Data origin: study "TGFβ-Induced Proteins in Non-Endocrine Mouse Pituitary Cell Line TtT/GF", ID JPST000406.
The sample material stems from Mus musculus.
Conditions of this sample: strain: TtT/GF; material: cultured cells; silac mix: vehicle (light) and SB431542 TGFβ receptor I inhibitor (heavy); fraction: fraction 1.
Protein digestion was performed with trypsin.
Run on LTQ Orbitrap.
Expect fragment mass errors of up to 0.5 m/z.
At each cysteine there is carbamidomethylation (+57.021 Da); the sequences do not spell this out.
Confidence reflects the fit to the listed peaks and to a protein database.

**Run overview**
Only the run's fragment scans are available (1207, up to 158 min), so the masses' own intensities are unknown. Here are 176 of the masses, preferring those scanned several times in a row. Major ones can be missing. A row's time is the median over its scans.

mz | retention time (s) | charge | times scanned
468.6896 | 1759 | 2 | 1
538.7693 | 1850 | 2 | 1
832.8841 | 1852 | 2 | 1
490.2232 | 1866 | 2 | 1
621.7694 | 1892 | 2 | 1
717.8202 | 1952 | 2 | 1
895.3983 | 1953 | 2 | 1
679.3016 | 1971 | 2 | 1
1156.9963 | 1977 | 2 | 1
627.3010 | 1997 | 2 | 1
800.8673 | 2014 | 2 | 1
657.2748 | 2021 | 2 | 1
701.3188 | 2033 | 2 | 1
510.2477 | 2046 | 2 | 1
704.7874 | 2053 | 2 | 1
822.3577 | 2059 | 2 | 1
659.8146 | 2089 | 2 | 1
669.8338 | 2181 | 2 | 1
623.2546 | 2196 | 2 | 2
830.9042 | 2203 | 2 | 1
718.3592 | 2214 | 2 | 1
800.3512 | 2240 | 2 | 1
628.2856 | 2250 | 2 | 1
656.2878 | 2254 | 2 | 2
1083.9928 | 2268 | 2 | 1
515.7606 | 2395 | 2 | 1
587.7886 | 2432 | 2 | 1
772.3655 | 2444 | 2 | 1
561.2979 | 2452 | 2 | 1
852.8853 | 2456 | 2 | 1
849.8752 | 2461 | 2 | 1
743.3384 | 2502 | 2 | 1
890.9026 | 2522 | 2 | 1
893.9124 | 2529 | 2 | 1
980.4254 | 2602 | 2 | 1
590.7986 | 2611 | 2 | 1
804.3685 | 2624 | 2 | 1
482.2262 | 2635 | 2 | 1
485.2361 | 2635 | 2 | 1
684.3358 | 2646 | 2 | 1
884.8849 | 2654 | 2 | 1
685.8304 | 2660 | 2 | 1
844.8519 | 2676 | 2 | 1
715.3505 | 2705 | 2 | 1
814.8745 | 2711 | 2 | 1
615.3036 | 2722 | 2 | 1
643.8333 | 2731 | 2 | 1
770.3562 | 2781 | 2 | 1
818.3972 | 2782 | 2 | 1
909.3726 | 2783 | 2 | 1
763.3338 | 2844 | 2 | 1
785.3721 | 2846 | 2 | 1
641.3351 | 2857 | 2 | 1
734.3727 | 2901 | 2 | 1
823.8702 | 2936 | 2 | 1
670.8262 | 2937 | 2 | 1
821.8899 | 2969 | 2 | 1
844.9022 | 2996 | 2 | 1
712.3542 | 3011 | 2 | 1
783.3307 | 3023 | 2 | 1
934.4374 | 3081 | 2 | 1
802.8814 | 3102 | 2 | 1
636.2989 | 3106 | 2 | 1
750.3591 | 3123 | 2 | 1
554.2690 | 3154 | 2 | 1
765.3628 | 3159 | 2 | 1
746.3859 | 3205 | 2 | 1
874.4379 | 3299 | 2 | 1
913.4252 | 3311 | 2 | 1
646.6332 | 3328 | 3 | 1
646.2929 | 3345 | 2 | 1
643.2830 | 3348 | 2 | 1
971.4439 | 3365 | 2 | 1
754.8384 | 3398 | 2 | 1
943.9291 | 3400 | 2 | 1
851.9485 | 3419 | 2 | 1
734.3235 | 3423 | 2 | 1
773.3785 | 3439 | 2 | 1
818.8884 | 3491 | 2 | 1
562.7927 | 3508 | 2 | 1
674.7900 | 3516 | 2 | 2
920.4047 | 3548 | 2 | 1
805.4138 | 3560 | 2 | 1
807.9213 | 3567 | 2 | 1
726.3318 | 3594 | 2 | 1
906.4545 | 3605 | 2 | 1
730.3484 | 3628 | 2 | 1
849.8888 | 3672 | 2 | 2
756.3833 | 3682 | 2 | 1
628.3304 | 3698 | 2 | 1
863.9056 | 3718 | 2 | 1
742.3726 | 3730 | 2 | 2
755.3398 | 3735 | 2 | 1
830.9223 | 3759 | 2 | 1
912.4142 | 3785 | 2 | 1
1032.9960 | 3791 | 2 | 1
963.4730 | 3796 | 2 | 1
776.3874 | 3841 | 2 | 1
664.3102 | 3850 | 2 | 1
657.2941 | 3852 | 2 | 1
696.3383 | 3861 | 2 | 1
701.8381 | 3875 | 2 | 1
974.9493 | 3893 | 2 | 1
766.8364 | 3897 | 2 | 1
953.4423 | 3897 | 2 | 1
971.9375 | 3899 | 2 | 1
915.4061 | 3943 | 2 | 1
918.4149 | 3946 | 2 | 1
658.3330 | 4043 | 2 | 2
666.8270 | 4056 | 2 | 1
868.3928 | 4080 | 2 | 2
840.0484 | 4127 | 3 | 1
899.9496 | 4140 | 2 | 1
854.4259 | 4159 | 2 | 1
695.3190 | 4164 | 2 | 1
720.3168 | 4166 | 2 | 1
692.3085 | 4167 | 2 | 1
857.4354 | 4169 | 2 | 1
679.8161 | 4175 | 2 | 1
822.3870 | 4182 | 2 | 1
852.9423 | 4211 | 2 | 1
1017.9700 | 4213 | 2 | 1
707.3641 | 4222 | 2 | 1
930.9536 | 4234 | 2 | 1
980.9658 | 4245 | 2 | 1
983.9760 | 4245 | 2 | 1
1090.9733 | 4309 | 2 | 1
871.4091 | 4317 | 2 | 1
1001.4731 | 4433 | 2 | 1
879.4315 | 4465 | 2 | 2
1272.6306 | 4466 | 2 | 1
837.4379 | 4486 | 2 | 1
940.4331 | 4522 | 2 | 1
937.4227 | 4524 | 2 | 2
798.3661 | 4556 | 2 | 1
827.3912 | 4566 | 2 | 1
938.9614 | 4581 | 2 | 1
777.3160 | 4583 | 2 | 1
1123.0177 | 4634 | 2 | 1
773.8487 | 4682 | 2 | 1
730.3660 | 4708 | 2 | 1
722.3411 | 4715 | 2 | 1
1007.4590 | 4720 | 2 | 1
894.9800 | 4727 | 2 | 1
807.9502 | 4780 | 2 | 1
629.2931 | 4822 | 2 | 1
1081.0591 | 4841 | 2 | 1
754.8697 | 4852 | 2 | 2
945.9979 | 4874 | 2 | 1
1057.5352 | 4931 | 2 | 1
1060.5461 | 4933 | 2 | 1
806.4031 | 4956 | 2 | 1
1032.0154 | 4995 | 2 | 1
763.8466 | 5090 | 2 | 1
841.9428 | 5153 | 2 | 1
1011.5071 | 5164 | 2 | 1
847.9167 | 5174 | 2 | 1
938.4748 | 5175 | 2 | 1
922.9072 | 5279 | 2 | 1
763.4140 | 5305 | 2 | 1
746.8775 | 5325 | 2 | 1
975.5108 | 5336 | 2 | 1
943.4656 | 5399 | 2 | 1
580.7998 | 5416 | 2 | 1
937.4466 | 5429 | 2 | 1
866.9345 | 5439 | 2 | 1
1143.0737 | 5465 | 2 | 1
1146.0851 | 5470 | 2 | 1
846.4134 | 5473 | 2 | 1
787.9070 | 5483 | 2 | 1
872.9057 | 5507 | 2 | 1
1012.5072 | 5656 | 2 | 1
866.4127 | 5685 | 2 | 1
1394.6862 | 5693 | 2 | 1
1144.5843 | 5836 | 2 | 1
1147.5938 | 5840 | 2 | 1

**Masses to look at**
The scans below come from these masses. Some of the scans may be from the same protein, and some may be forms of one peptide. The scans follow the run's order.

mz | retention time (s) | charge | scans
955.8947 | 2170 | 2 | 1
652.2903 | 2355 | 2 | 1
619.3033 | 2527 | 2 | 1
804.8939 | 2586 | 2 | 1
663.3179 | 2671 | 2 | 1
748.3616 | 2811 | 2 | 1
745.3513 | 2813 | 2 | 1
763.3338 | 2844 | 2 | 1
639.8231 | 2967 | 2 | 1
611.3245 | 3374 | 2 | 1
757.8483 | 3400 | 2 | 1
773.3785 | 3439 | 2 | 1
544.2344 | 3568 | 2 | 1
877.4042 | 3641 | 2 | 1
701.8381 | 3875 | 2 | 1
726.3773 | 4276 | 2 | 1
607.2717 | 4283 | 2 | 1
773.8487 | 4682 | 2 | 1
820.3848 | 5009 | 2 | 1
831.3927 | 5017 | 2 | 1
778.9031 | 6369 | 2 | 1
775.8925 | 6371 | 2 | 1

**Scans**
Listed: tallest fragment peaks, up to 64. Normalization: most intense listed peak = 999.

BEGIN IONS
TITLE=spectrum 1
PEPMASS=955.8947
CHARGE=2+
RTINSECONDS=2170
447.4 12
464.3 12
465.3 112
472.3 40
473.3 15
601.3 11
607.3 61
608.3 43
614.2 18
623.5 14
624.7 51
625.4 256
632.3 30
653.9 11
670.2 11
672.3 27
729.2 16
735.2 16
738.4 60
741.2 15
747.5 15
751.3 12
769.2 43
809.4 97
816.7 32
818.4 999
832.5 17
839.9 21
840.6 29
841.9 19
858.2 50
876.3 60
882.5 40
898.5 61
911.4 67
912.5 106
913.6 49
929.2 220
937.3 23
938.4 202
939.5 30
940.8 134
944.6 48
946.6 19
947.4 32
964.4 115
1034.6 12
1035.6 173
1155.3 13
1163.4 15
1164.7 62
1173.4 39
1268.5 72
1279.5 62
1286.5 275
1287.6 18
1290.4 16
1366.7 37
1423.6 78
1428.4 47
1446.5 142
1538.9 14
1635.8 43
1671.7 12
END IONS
Suggested sequence: DCPDGSDEAPEICPQSK[Label:13C(6)]
Match probability: 0.99
Protein: Prolow-density lipoprotein receptor-related protein 1 (Lrp1, Q91ZX7)
Marked peaks:
| m/z | ion |
|---|---|
| 818.4 | y15^2 |
| 1286.5 | b12 |
| 625.4 | y5 |
| 929.2 | b9-H2O |
| 1035.6 | y9 |
| 1446.5 | b13 |
| 964.4 | y8 |
| 465.3 | y4 |
| 809.4 | y15-H2O^2 |
| 1423.6 | y13 |
| 1268.5 | b12-H2O |
| 1279.5 | y11 |
| 1164.7 | y10 |
| 898.5 | y16^2 |
| 607.3 | y5-H2O |
| 876.3 | b8 |
| 738.4 | y6 |
| 858.2 | b8-H2O |
| 1428.4 | b13-H2O |
| 1635.8 | y15 |
| 1173.4 | b11 |
| 1366.7 | y12 |
| 632.3 | b6 |
| 1287.6 | b12 M+1 |

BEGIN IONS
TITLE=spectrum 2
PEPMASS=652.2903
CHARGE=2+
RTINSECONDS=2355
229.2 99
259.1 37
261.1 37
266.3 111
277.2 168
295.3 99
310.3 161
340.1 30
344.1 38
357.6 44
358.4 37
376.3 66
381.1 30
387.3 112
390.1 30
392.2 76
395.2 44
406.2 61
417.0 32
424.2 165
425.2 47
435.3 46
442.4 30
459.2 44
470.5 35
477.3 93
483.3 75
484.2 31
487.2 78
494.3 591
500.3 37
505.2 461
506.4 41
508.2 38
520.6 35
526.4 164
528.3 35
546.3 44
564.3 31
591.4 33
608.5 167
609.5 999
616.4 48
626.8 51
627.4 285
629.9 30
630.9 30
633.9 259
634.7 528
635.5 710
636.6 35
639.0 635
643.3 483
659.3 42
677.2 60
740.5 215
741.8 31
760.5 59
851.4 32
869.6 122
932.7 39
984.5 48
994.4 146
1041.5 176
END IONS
Suggested sequence: FDGDELTTDER[Label:13C(6)]
Match probability: 0.99
Protein: Zinc finger ZZ-type and EF-hand domain-containing protein 1 (Zzef1, Q5SSH7)
Marked peaks:
| m/z | ion |
|---|---|
| 643.3 | precursor-H2O^2 |
| 627.4 | y5 |
| 740.5 | y6 |
| 1041.5 | y9 |
| 526.4 | y4 |
| 310.3 | y2 |
| 994.4 | b9 |
| 869.6 | y7 |
| 760.5 | b7-H2O |
| 984.5 | y8 |
| 546.3 | b5-H2O |
| 659.3 | b6-H2O |
| 508.2 | y4-H2O |
| 564.3 | b5 |

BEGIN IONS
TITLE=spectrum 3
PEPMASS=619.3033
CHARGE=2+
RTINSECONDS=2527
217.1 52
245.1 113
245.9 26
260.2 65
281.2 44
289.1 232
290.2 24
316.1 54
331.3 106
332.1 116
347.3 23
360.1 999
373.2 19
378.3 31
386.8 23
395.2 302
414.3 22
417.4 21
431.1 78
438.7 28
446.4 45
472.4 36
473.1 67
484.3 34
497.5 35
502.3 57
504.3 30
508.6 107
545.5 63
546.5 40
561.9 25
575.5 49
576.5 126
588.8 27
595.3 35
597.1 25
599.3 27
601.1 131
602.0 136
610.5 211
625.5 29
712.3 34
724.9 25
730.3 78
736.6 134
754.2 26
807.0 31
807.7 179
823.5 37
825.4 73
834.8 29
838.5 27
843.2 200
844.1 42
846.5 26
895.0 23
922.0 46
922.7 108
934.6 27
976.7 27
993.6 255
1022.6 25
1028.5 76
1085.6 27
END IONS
Suggested sequence: DEADADLINAGK[Label:13C(6)]
Match probability: 0.99
Protein: Succinyl-CoA:3-ketoacid coenzyme A transferase 1, mitochondrial (Oxct1, Q9D0K2)
Marked peaks:
| m/z | ion |
|---|---|
| 360.1 | y7-H2O^2 |
| 395.2 | y4 |
| 993.6 | y10 |
| 610.5 | precursor-H2O^2 |
| 843.2 | b8 |
| 807.7 | y8 |
| 736.6 | y7 |
| 245.1 | b2 |
| 922.7 | y9 |
| 508.6 | y5 |
| 730.3 | b7 |
| 431.1 | b4 |
| 1028.5 | b10 |
| 825.4 | b8-H2O |
| 502.3 | b5 |
| 316.1 | b3 |
| 217.1 | a2 |
| 281.2 | y3 |
| 844.1 | b8 M+1 |
| 484.3 | b5-H2O |
| 712.3 | b7-H2O |
| 378.3 | y4-NH3 |
| 599.3 | b6-H2O |
| 976.7 | y10-NH3 |
| 1085.6 | b11 |

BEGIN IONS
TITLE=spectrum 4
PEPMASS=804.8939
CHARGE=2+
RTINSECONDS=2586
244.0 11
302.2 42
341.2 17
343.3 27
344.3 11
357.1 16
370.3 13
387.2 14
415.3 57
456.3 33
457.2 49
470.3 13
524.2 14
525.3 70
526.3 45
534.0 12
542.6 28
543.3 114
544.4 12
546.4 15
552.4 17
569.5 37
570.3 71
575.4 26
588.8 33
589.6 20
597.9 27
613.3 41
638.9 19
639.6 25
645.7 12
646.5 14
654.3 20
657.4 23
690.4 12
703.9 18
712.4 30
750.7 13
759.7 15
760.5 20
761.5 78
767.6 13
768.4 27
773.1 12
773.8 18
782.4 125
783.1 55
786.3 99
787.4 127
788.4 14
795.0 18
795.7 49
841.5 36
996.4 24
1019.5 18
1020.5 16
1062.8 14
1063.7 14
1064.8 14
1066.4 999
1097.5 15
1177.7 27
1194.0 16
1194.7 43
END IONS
Suggested sequence: SDVLQPGAEVTTDDR[Label:13C(6)]
Match probability: 0.99
Protein: SEC24 homolog C, COPII coat complex component (Sec24c, G3X972)
Marked peaks:
| m/z | ion |
|---|---|
| 1066.4 | y10 |
| 543.3 | b5 |
| 761.5 | y14^2 |
| 415.3 | b4 |
| 1194.7 | y11 |
| 302.2 | b3 |
| 613.3 | y5 |
| 841.5 | y7 |
| 588.8 | y11-H2O^2 |
| 712.4 | y6 |
| 1177.7 | y11-NH3 |
| 768.4 | b8 |
| 597.9 | y11^2 |
| 996.4 | b10 |
| 654.3 | y12^2 |
| 544.4 | b5 M+1 |

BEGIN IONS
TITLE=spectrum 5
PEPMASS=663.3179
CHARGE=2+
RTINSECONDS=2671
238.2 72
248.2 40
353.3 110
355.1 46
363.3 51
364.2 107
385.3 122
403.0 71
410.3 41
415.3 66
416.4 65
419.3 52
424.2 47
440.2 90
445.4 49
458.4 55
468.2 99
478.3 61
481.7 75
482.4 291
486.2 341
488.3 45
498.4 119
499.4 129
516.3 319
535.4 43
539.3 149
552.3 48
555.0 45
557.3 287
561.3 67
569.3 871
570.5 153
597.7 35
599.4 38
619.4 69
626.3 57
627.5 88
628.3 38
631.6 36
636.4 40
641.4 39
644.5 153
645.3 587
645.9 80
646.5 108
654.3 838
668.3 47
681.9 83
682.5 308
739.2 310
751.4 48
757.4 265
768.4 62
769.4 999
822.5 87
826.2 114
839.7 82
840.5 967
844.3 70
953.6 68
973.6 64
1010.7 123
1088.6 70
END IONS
Suggested sequence: ADEGLASLSEDGR[Label:13C(6)]
Match probability: 0.99
Protein: Gamma-secretase subunit APH-1A (Aph1a, Q8BVF7)
Marked peaks:
| m/z | ion |
|---|---|
| 769.4 | y7 |
| 840.5 | y8 |
| 569.3 | y5 |
| 654.3 | precursor-H2O^2 |
| 486.2 | b5 |
| 682.5 | y6 |
| 482.4 | y4 |
| 557.3 | b6 |
| 757.4 | b8 |
| 644.5 | b7 |
| 570.5 | y5 M+1 |
| 539.3 | b6-H2O |
| 1010.7 | y10 |
| 385.3 | y7^2 |
| 353.3 | y3 |
| 468.2 | b5-H2O |
| 822.5 | y8-H2O |
| 238.2 | y2 |
| 844.3 | b9 |
| 1088.6 | b11 |
| 953.6 | y9 |
| 973.6 | b10 |
| 626.3 | b7-H2O |
| 458.4 | a5 |
| 552.3 | y5-NH3 |
| 751.4 | y7-H2O |
| 355.1 | b4-H2O |

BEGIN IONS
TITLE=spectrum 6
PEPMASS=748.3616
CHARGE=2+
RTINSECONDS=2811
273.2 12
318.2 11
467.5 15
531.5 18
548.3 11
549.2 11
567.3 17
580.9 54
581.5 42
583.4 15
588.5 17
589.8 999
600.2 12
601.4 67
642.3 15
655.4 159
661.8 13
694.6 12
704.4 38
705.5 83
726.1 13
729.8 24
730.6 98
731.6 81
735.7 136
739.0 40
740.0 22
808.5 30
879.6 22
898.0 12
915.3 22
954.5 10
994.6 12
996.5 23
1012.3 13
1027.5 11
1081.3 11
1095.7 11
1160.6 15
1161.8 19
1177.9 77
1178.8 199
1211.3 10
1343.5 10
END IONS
Suggested sequence: DAMPSDANLNSINK[Label:13C(6)]
Match probability: 0.99
Protein: Protein phosphatase 3 catalytic subunit alpha (Ppp3ca, P63328)
Marked peaks:
| m/z | ion |
|---|---|
| 589.8 | y11^2 |
| 1178.8 | y11 |
| 655.4 | y12^2 |
| 580.9 | y11-H2O^2 |
| 581.5 | y5 |
| 808.5 | y7 |
| 879.6 | y8 |
| 915.3 | b9 |

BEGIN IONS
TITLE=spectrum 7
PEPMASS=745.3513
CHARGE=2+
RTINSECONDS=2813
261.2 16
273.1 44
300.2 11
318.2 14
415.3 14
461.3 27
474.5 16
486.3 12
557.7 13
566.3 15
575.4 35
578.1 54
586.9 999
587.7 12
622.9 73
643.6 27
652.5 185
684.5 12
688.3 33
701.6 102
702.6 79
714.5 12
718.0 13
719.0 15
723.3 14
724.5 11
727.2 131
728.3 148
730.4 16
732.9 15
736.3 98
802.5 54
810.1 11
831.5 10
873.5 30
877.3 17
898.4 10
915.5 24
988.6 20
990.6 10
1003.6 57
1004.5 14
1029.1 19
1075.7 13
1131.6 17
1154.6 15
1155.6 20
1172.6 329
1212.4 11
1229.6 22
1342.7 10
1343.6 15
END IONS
Relative to scan 6, the neutral mass is about 6.02 Da lighter. The peaks in common include scan 6's b9. Shifted by that mass, divided by the ion's charge: scan 6's y5 to 575.4, y8 to 873.5, y11 to 1172.6, y11^2 to 586.9, y12^2 to 652.5.
Suggested sequence: DAMPSDANLNSINK
Match probability: 0.99
Protein: Protein phosphatase 3 catalytic subunit alpha (Ppp3ca, P63328)
Marked peaks:
| m/z | ion |
|---|---|
| 586.9 | y11^2 |
| 1172.6 | y11 |
| 652.5 | y12^2 |
| 736.3 | precursor-H2O^2 |
| 578.1 | y11-H2O^2 |
| 575.4 | y5 |
| 688.3 | b7 |
| 873.5 | y8 |
| 461.3 | y4 |
| 643.6 | y12-H2O^2 |
| 915.5 | b9 |
| 1229.6 | b12 |
| 988.6 | y9 |
| 261.2 | y2 |
| 1343.6 | b13 |

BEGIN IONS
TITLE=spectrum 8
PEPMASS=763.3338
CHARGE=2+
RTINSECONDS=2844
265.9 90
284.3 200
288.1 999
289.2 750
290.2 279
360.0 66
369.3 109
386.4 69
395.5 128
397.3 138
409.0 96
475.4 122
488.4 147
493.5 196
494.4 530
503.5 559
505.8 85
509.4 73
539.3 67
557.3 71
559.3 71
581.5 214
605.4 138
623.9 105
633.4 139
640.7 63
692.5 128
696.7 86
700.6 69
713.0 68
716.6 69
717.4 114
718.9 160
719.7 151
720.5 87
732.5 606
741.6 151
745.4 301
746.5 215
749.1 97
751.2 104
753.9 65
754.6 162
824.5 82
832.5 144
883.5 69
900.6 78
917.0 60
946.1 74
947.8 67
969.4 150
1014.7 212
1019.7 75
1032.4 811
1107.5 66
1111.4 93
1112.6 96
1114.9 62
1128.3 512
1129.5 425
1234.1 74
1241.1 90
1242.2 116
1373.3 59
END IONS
Suggested sequence: DPALCCDLSPEDK[Label:13C(6)]
Match probability: 0.99
Protein: Extracellular matrix protein 1 (Ecm1, Q61508)
Marked peaks:
| m/z | ion |
|---|---|
| 1032.4 | b9 |
| 494.4 | y4 |
| 581.5 | y5 |
| 284.3 | b3 |
| 754.6 | precursor-H2O^2 |
| 969.4 | y8 |
| 832.5 | b7 |
| 397.3 | y3 or b4 |
| 717.4 | b6 |
| 369.3 | a4 |
| 1111.4 | b10-H2O or y9-H2O |
| 557.3 | b5 |
| 539.3 | b5-H2O |

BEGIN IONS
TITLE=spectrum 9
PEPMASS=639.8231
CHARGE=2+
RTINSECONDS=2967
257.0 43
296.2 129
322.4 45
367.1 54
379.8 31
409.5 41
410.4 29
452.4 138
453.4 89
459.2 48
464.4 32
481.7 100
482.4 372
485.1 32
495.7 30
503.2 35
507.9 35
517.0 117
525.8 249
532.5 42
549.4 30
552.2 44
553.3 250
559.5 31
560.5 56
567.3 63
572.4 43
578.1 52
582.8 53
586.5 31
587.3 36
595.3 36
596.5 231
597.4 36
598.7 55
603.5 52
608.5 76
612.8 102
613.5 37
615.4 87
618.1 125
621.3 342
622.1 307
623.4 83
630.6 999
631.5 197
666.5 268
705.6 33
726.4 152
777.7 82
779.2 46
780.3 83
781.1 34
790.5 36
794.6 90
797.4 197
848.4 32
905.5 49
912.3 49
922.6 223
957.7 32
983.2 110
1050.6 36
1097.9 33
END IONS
Suggested sequence: DLQQQLADADR[Label:13C(6)]
Match probability: 0.99
Protein: Uveal autoantigen with coiled-coil domains and ankyrin repeats (Uaca, Q8CGB3)
Marked peaks:
| m/z | ion |
|---|---|
| 630.6 | precursor-H2O^2 |
| 482.4 | y4 |
| 666.5 | y6 |
| 553.3 | y5 |
| 525.8 | y9^2 |
| 922.6 | y8 |
| 797.4 | b7 |
| 726.4 | b6 |
| 296.2 | y2 |
| 517.0 | y9-H2O^2 |
| 794.6 | y7 |
| 367.1 | y3 |
| 905.5 | y8-NH3 |
| 613.5 | b5 |
| 595.3 | b5-H2O |
| 1050.6 | y9 |
| 464.4 | y4-H2O |
| 485.1 | b4 |

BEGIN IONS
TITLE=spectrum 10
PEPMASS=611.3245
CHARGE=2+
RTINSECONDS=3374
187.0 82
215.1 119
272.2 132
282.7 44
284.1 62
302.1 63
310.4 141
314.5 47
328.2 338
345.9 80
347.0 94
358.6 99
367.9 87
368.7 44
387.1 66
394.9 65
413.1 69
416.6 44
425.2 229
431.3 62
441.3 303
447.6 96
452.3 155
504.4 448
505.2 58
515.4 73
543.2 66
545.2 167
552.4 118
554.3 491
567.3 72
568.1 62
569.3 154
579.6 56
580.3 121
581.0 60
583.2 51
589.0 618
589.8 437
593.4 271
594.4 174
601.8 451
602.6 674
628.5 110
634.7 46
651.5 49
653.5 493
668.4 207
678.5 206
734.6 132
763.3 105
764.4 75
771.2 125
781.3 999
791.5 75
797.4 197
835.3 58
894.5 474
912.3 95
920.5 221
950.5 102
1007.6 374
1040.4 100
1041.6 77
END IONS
Suggested sequence: DVLLQVEDER[Label:13C(6)]
Match probability: 0.99
Protein: Myosin-9 (Myh9, Q8VDD5)
Marked peaks:
| m/z | ion |
|---|---|
| 781.3 | y6 |
| 602.6 | precursor-H2O^2 |
| 653.5 | y5 |
| 554.3 | y4 |
| 894.5 | y7 |
| 504.4 | y8^2 |
| 1007.6 | y8 |
| 328.2 | b3 |
| 441.3 | b4 |
| 425.2 | y3 |
| 668.4 | b6 |
| 797.4 | b7 |
| 569.3 | b5 |
| 215.1 | b2 |
| 552.4 | b5-NH3 |
| 763.3 | y6-H2O |
| 187.0 | a2 |
| 1041.6 | b9 |
| 651.5 | b6-NH3 |

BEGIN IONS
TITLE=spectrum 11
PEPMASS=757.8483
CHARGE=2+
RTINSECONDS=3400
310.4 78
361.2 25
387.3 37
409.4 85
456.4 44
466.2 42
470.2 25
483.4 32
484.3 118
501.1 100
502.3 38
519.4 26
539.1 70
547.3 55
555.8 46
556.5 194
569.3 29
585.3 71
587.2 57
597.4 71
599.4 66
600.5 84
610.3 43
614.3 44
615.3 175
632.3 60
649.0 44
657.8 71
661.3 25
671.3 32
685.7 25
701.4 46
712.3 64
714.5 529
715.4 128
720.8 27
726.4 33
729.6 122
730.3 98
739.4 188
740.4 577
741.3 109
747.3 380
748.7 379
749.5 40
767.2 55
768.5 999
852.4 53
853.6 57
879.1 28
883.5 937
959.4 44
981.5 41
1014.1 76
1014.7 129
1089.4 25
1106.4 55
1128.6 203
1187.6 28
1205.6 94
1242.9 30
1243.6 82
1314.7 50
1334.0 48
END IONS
Suggested sequence: LSADNMDPDFVER[Label:13C(6)]
Match probability: 0.99
Protein: Sorting nexin-4 (Snx4, Q91YJ2)
Marked peaks:
| m/z | ion |
|---|---|
| 768.5 | y6 |
| 883.5 | y7 |
| 747.3 | b7 |
| 748.7 | precursor-H2O^2 |
| 1128.6 | y9 |
| 556.5 | y4 |
| 615.3 | b6-NH3 |
| 1014.7 | y8 |
| 729.6 | b7-H2O |
| 484.3 | b5-NH3 |
| 501.1 | b5 |
| 1205.6 | b11 |
| 409.4 | y3 |
| 1243.6 | y10 |
| 310.4 | y2 |
| 632.3 | b6 |
| 1106.4 | b10 |
| 1314.7 | y11 |
| 701.4 | y12^2 |
| 614.3 | b6-H2O |
| 959.4 | b9 |
| 502.3 | b5 M+1 |
| 387.3 | b4 |
| 483.4 | b5-H2O |
| 671.3 | y5 |
| 1187.6 | b11-H2O |
| 1089.4 | b10-NH3 |

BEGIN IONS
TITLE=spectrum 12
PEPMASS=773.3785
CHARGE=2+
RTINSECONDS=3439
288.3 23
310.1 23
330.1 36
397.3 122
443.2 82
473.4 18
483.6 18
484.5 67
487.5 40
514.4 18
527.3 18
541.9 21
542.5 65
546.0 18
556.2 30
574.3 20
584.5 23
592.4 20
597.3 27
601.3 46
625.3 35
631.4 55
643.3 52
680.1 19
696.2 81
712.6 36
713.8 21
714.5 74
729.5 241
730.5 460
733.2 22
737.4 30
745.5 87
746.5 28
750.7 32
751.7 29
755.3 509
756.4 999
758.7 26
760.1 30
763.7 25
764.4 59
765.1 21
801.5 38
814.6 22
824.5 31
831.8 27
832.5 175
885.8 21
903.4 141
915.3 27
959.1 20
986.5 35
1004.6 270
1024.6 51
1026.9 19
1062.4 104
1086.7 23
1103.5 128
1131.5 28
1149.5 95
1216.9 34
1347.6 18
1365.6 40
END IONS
Suggested sequence: DDVIVTASNFSSER[Label:13C(6)]
Match probability: 0.99
Protein: GTP-binding protein 1 (Gtpbp1, O08582)
Marked peaks:
| m/z | ion |
|---|---|
| 1004.6 | y9 |
| 832.5 | y7 |
| 903.4 | y8 |
| 1103.5 | y10 |
| 397.3 | y3 |
| 1062.4 | b10 |
| 1149.5 | b11 |
| 745.5 | y6 |
| 443.2 | b4 |
| 696.2 | b7-H2O |
| 714.5 | b7 |
| 484.5 | y4 |
| 542.5 | b5 |
| 631.4 | y5 |
| 643.3 | b6 |
| 1365.6 | b13 |
| 801.5 | b8 |
| 330.1 | b3 |
| 986.5 | y9-H2O |
| 625.3 | b6-H2O |
| 1216.9 | y11 |
| 1131.5 | b11-H2O |
| 746.5 | y6 M+1 |
| 310.1 | y2 |
| 1086.7 | y10-NH3 |
| 1347.6 | b13-H2O |

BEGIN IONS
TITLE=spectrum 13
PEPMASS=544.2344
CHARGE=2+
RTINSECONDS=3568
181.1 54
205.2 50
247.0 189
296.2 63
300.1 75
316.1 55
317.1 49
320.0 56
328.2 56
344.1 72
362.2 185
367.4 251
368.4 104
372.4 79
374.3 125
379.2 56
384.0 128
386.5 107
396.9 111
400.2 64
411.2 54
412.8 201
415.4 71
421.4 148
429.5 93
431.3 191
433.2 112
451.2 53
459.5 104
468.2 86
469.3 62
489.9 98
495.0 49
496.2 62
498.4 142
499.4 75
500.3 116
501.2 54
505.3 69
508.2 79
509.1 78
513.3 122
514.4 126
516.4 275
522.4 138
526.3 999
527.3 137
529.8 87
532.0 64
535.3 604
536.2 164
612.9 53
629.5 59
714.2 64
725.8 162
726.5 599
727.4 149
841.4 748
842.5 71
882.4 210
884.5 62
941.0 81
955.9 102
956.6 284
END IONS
Suggested sequence: MDDPDFWR[Label:13C(6)]
Match probability: 0.99
Protein: Ribosome biogenesis protein BOP1 (Bop1, P97452)
Marked peaks:
| m/z | ion |
|---|---|
| 841.4 | y6 |
| 535.3 | precursor-H2O^2 |
| 726.5 | y5 |
| 956.6 | y7 |
| 367.4 | y2 |
| 247.0 | b2 |
| 362.2 | b3 |
| 727.4 | y5 M+1 |
| 421.4 | y6^2 |
| 514.4 | y3 |
| 344.1 | b3-H2O |
| 842.5 | y6 M+1 |
| 629.5 | y4 |
| 181.1 | y1 |

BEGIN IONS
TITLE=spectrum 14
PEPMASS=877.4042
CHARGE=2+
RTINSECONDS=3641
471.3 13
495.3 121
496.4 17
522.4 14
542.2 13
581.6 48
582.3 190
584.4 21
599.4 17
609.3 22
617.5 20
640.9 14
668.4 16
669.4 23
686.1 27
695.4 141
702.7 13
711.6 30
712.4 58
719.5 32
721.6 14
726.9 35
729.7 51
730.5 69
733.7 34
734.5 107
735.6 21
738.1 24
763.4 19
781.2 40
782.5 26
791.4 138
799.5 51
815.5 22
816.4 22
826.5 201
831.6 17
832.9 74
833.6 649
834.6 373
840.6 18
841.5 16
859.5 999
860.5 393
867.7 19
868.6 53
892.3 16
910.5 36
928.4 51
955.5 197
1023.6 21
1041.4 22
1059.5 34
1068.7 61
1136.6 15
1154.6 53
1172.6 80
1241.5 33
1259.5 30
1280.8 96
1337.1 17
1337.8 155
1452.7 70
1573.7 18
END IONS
Suggested sequence: TAEDGPDLEMLSGQER[Label:13C(6)]
Match probability: 0.99
Protein: Peptidyl-prolyl cis-trans isomerase FKBP8 (Fkbp8, O35465)
Marked peaks:
| m/z | ion |
|---|---|
| 826.5 | y7 |
| 955.5 | y8 |
| 582.3 | y5 |
| 1337.8 | y12 |
| 695.4 | y6 |
| 791.4 | y14^2 |
| 495.3 | y4 |
| 1280.8 | y11 |
| 1172.6 | b11 |
| 1452.7 | y13 |
| 1068.7 | y9 |
| 1154.6 | b11-H2O |
| 868.6 | precursor-H2O^2 |
| 928.4 | b9 |
| 799.5 | b8 |
| 910.5 | b9-H2O |
| 726.9 | y13^2 |
| 1059.5 | b10 |
| 1241.5 | b12-H2O |
| 1259.5 | b12 |
| 1041.4 | b10-H2O |
| 496.4 | y4 M+1 |

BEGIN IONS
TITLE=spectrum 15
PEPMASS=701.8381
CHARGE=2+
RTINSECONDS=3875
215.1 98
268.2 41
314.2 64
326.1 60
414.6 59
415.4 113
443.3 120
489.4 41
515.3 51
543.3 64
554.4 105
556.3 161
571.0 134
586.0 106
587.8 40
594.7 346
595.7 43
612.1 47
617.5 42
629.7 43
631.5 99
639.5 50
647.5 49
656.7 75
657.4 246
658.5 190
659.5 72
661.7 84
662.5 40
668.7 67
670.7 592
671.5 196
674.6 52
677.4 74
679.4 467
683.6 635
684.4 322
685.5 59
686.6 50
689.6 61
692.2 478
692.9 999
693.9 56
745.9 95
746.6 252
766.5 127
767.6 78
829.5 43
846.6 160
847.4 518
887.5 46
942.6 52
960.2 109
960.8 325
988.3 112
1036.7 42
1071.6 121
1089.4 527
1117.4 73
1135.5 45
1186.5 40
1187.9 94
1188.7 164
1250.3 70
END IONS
Suggested sequence: DVVELTDDTFDK[Label:13C(6)]
Match probability: 0.99
Protein: Protein disulfide-isomerase A6 (Pdia6, Q922R8)
Marked peaks:
| m/z | ion |
|---|---|
| 692.9 | precursor-H2O^2 |
| 1089.4 | y9 |
| 847.4 | y7 |
| 594.7 | y10^2 |
| 960.8 | y8 |
| 746.6 | y6 |
| 657.4 | b6 |
| 1188.7 | y10 |
| 556.3 | b5 |
| 1071.6 | y9-H2O |
| 443.3 | b4 |
| 415.4 | y3 or a4 |
| 988.3 | b9 |
| 586.0 | y10-H2O^2 |
| 631.5 | y5 |
| 215.1 | b2 |
| 1117.4 | b10-H2O |
| 314.2 | b3 |
| 942.6 | y8-H2O |
| 639.5 | b6-H2O |
| 887.5 | b8 |
| 1135.5 | b10 |
| 829.5 | y7-H2O |
| 268.2 | y2 |

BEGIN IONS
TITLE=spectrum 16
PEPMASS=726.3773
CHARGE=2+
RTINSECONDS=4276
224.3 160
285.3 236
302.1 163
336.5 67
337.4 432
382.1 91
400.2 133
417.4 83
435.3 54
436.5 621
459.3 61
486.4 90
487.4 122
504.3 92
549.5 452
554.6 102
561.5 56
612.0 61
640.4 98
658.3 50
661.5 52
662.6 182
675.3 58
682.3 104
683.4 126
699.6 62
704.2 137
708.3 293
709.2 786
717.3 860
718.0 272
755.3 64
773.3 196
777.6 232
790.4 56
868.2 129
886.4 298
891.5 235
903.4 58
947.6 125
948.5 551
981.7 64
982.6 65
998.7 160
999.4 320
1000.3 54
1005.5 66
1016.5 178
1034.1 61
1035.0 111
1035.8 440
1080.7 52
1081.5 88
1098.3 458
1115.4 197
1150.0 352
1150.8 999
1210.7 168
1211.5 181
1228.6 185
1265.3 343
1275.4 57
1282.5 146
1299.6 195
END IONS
Suggested sequence: WDDSGNDIIVLAK[Label:13C(6)]
Match probability: 0.99
Protein: Catenin alpha-1 (Ctnna1, P26231) (or a close relative)
Marked peaks:
| m/z | ion |
|---|---|
| 1150.8 | y11 |
| 717.3 | precursor-H2O^2 |
| 436.5 | y4 |
| 948.5 | y9 |
| 549.5 | y5 |
| 1035.8 | y10 |
| 337.4 | y3 |
| 999.4 | b9-NH3 |
| 886.4 | b8-NH3 |
| 891.5 | y8 |
| 777.6 | y7 |
| 1115.4 | b10 |
| 773.3 | b7-NH3 |
| 1299.6 | b12 |
| 1228.6 | b11 |
| 662.6 | y6 |
| 1211.5 | b11-NH3 |
| 1016.5 | b9 |
| 1210.7 | b11-H2O |
| 302.1 | b2 |
| 224.3 | y2 |
| 1282.5 | b12-NH3 |
| 504.3 | b4 |
| 417.4 | b3 |
| 675.3 | b6 |
| 903.4 | b8 |
| 561.5 | b5 |
| 790.4 | b7 |
| 1000.3 | b9-NH3 M+1 |
| 658.3 | b6-NH3 |

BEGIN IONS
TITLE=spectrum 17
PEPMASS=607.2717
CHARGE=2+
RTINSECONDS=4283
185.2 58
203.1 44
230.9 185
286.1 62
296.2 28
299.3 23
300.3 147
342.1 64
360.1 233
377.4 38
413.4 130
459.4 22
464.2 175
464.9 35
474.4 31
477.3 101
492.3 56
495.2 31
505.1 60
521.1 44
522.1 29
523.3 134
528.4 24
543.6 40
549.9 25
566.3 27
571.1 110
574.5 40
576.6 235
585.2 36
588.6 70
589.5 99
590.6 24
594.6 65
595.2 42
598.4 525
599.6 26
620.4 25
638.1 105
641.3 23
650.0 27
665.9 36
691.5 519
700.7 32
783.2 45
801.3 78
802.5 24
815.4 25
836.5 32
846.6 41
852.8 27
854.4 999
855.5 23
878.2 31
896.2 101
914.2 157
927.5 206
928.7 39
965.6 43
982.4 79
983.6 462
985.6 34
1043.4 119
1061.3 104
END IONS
Suggested sequence: DDEYDYLFK[Label:13C(6)]
Match probability: 0.99
Protein: Ras-related protein Rab-11B (Rab11b, P46638) (or a close relative)
Marked peaks:
| m/z | ion |
|---|---|
| 854.4 | y6 |
| 598.4 | precursor-H2O^2 |
| 691.5 | y5 |
| 983.6 | y7 |
| 576.6 | y4 |
| 360.1 | b3 |
| 230.9 | b2 |
| 914.2 | b7 |
| 300.3 | y2 |
| 523.3 | b4 |
| 413.4 | y3 |
| 1043.4 | b8-H2O |
| 638.1 | b5 |
| 1061.3 | b8 |
| 896.2 | b7-H2O |
| 801.3 | b6 |
| 342.1 | b3-H2O |
| 505.1 | b4-H2O |
| 783.2 | b6-H2O |
| 203.1 | a2 |
| 965.6 | y7-H2O |
| 836.5 | y6-H2O |
| 620.4 | b5-H2O |
| 855.5 | y6 M+1 |

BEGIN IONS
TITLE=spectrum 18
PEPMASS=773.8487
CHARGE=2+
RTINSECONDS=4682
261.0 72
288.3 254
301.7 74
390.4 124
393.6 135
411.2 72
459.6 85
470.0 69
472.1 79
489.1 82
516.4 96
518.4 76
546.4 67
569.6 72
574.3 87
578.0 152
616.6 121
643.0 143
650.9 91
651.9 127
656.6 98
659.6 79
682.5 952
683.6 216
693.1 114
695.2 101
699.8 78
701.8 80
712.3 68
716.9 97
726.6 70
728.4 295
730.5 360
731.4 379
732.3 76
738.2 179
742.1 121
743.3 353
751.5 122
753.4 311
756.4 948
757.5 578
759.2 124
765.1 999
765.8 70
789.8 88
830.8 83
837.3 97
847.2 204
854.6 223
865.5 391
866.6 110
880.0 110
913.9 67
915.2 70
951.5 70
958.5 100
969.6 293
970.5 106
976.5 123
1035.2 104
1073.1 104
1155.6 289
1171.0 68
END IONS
Suggested sequence: DEFWDTAPAFEGR[Label:13C(6)]
Match probability: 0.99
Protein: Ubiquitin domain-containing protein 1 (Ubtd1, Q91WB7) (or a close relative)
Marked peaks:
| m/z | ion |
|---|---|
| 765.1 | precursor-H2O^2 |
| 682.5 | y6 |
| 865.5 | b7 |
| 753.4 | y7 |
| 969.6 | y9 |
| 1155.6 | y10 |
| 854.6 | y8 |
| 683.6 | y6 M+1 |
| 651.9 | y11^2 |
| 693.1 | b5 |
| 866.6 | b7 M+1 |
| 970.5 | y9 M+1 |
| 951.5 | y9-H2O |

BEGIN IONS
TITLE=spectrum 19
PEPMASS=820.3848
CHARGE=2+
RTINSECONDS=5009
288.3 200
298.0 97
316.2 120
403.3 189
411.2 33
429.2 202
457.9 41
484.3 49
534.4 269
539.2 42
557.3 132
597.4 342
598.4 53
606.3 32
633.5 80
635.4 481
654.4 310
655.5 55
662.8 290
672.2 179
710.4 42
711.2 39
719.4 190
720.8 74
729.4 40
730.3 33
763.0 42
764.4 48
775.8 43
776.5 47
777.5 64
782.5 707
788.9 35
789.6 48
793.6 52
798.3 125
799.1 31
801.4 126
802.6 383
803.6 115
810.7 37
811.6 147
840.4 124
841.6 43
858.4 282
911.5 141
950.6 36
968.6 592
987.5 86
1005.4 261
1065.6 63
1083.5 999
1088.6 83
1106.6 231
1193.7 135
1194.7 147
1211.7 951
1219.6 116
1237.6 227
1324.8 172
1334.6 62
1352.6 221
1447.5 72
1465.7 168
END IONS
Suggested sequence: DSLLQDGEFTMDLR
Match probability: 0.99
Protein: Profilin-1 (Pfn1, P62962)
Marked peaks:
| m/z | ion |
|---|---|
| 1083.5 | y9 |
| 1211.7 | y10 |
| 782.5 | y6 |
| 968.6 | y8 |
| 635.4 | y5 |
| 597.4 | y10-H2O^2 |
| 654.4 | b6-H2O |
| 662.8 | y11^2 |
| 858.4 | b8 |
| 534.4 | y4 |
| 1005.4 | b9 |
| 1106.6 | b10 |
| 1237.6 | b11 |
| 1352.6 | b12 |
| 429.2 | b4 |
| 288.3 | y2 |
| 719.4 | y12^2 |
| 403.3 | y3 |
| 1324.8 | y11 |
| 1465.7 | b13 |
| 811.6 | precursor-H2O^2 |
| 911.5 | y7 |
| 1193.7 | y10-H2O |
| 557.3 | b5 |
| 840.4 | b8-H2O |
| 316.2 | b3 |
| 1219.6 | b11-H2O |
| 987.5 | b9-H2O |
| 1088.6 | b10-H2O |
| 1065.6 | y9-H2O |
| 1334.6 | b12-H2O |
| 764.4 | y6-H2O |
| 763.0 | y13^2 |
| 710.4 | y12-H2O^2 |
| 539.2 | b5-H2O |
| 729.4 | b7 |
| 950.6 | y8-H2O |
| 411.2 | b4-H2O |
| 606.3 | y10^2 |

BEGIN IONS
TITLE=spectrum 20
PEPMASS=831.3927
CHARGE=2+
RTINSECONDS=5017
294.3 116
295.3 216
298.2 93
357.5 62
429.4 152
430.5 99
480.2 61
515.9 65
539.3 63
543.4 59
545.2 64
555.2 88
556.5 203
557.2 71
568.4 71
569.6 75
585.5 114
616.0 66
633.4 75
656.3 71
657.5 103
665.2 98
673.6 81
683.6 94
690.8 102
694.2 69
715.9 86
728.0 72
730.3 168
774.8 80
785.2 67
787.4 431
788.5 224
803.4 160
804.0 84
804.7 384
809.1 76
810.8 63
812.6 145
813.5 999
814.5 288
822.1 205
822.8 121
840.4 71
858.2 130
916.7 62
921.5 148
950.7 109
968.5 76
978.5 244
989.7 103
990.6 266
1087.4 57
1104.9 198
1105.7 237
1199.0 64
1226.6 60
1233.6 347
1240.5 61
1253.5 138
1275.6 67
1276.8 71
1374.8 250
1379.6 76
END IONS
Compared with scan 19, this peptide measures about 22.02 Da heavier. Recurring here: scan 19's b4 and b5. Moved by the same mass: that scan's y4 to 556.5, y5 to 657.5, y6 to 804.7, y8 to 990.6, y9 to 1105.7.
Suggested sequence: DSLLQDGEFTM[Oxidation]DLR[Label:13C(6)]
Match probability: 0.99
Protein: Profilin-1 (Pfn1, P62962)
Marked peaks:
| m/z | ion |
|---|---|
| 787.4 | y6-NH3 |
| 804.7 | y6 |
| 1233.6 | y10 |
| 990.6 | y8 |
| 1105.7 | y9 |
| 788.5 | y6-NH3 M+1 |
| 556.5 | y4 |
| 730.3 | y12^2 |
| 429.4 | b4 |
| 1253.5 | b11 |
| 822.8 | precursor-H2O^2 |
| 294.3 | y2 |
| 657.5 | y5 |
| 665.2 | y11-H2O^2 |
| 298.2 | b3-H2O |
| 840.4 | b8-H2O |
| 557.2 | b5 |

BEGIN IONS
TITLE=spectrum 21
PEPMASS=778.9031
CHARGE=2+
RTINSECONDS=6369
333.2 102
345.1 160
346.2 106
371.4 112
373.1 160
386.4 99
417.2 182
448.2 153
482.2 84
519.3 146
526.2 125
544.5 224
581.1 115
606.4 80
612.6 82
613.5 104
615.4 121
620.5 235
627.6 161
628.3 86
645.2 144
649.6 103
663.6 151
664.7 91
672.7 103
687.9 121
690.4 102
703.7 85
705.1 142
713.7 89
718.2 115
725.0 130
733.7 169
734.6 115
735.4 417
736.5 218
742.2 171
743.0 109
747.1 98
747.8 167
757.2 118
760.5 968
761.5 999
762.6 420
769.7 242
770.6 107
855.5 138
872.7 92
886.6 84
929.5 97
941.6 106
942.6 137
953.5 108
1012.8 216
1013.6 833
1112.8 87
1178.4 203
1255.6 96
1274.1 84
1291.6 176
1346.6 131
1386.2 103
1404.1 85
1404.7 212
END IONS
Suggested sequence: DLDTVASDMMVLLK[Label:13C(6)]
Match probability: 0.99
Protein: Retinoid-inducible serine carboxypeptidase (Scpep1, Q920A5)
Marked peaks:
| m/z | ion |
|---|---|
| 1013.6 | y9 |
| 544.5 | b5 |
| 1404.7 | b13 |
| 1178.4 | b11 |
| 417.2 | a4 |
| 1291.6 | b12 |
| 855.5 | y7 |
| 942.6 | y8 |
| 526.2 | b5-H2O |
| 615.4 | b6 |

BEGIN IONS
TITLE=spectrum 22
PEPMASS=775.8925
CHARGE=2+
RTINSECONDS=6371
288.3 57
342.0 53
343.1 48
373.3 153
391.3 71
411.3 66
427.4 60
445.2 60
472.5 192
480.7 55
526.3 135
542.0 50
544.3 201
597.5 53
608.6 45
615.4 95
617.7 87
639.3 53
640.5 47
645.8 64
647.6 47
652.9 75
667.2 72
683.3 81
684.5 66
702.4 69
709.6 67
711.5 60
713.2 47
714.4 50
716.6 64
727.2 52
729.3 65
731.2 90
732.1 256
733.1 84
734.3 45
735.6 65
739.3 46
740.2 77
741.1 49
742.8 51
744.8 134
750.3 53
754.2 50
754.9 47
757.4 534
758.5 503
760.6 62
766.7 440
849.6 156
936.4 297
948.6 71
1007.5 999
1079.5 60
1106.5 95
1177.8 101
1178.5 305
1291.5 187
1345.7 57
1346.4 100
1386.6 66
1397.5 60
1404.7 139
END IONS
Against scan 21, this peptide measures about 6.02 Da lighter. Recurring here: scan 21's b5, b6, b11, b12 and b13. Shifted by that mass: scan 21's y7 to 849.6, y8 to 936.4, y9 to 1007.5.
Suggested sequence: DLDTVASDMMVLLK
Match probability: 0.99
Protein: Retinoid-inducible serine carboxypeptidase (Scpep1, Q920A5)
Marked peaks:
| m/z | ion |
|---|---|
| 1007.5 | y9 |
| 766.7 | precursor-H2O^2 |
| 1178.5 | b11 |
| 936.4 | y8 |
| 544.3 | b5 |
| 472.5 | y4 |
| 1291.5 | b12 |
| 849.6 | y7 |
| 373.3 | y3 |
| 1404.7 | b13 |
| 526.3 | b5-H2O |
| 1106.5 | y10 |
| 615.4 | b6 |
| 948.6 | b9 |
| 702.4 | b7 |
| 1386.6 | b13-H2O |
| 716.6 | y6-H2O |
| 445.2 | b4 |
| 427.4 | b4-H2O |
| 1079.5 | b10 |
| 597.5 | b6-H2O |

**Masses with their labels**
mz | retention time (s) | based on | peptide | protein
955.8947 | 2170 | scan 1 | DCPDGSDEAPEICPQSK[Label:13C(6)] | Lrp1
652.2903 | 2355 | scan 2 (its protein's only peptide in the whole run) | FDGDELTTDER[Label:13C(6)] | Zzef1 (rests on one peptide)
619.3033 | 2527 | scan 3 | DEADADLINAGK[Label:13C(6)] | Oxct1
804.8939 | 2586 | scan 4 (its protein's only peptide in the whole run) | SDVLQPGAEVTTDDR[Label:13C(6)] | Sec24c (rests on one peptide)
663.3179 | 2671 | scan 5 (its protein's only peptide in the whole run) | ADEGLASLSEDGR[Label:13C(6)] | Aph1a (rests on one peptide)
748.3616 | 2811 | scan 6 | DAMPSDANLNSINK[Label:13C(6)] | Ppp3ca
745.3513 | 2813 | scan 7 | DAMPSDANLNSINK | Ppp3ca
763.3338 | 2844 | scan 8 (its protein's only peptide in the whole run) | DPALCCDLSPEDK[Label:13C(6)] | Ecm1 (rests on one peptide)
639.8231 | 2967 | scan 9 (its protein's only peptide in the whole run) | DLQQQLADADR[Label:13C(6)] | Uaca (rests on one peptide)
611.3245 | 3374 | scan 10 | DVLLQVEDER[Label:13C(6)] | Myh9
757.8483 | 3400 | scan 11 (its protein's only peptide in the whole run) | LSADNMDPDFVER[Label:13C(6)] | Snx4 (rests on one peptide)
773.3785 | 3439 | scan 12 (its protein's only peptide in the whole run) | DDVIVTASNFSSER[Label:13C(6)] | Gtpbp1 (rests on one peptide)
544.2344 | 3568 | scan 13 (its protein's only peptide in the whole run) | MDDPDFWR[Label:13C(6)] | Bop1 (rests on one peptide)
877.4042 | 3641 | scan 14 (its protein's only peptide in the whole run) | TAEDGPDLEMLSGQER[Label:13C(6)] | Fkbp8 (rests on one peptide)
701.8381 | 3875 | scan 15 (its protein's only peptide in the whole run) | DVVELTDDTFDK[Label:13C(6)] | Pdia6 (rests on one peptide)
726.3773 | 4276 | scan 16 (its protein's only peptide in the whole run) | WDDSGNDIIVLAK[Label:13C(6)] | Ctnna1 (or a close relative) (rests on one peptide)
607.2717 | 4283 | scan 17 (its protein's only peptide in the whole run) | DDEYDYLFK[Label:13C(6)] | Rab11b (or a close relative) (rests on one peptide)
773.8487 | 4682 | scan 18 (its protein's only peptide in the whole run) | DEFWDTAPAFEGR[Label:13C(6)] | Ubtd1 (or a close relative) (rests on one peptide)
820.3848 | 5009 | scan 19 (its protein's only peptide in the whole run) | DSLLQDGEFTMDLR | Pfn1 (rests on one peptide)
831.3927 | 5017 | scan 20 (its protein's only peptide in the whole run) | DSLLQDGEFTM[Oxidation]DLR[Label:13C(6)] | Pfn1 (rests on one peptide)
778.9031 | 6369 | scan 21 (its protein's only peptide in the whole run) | DLDTVASDMMVLLK[Label:13C(6)] | Scpep1 (rests on one peptide)
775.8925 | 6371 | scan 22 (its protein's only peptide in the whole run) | DLDTVASDMMVLLK | Scpep1 (rests on one peptide)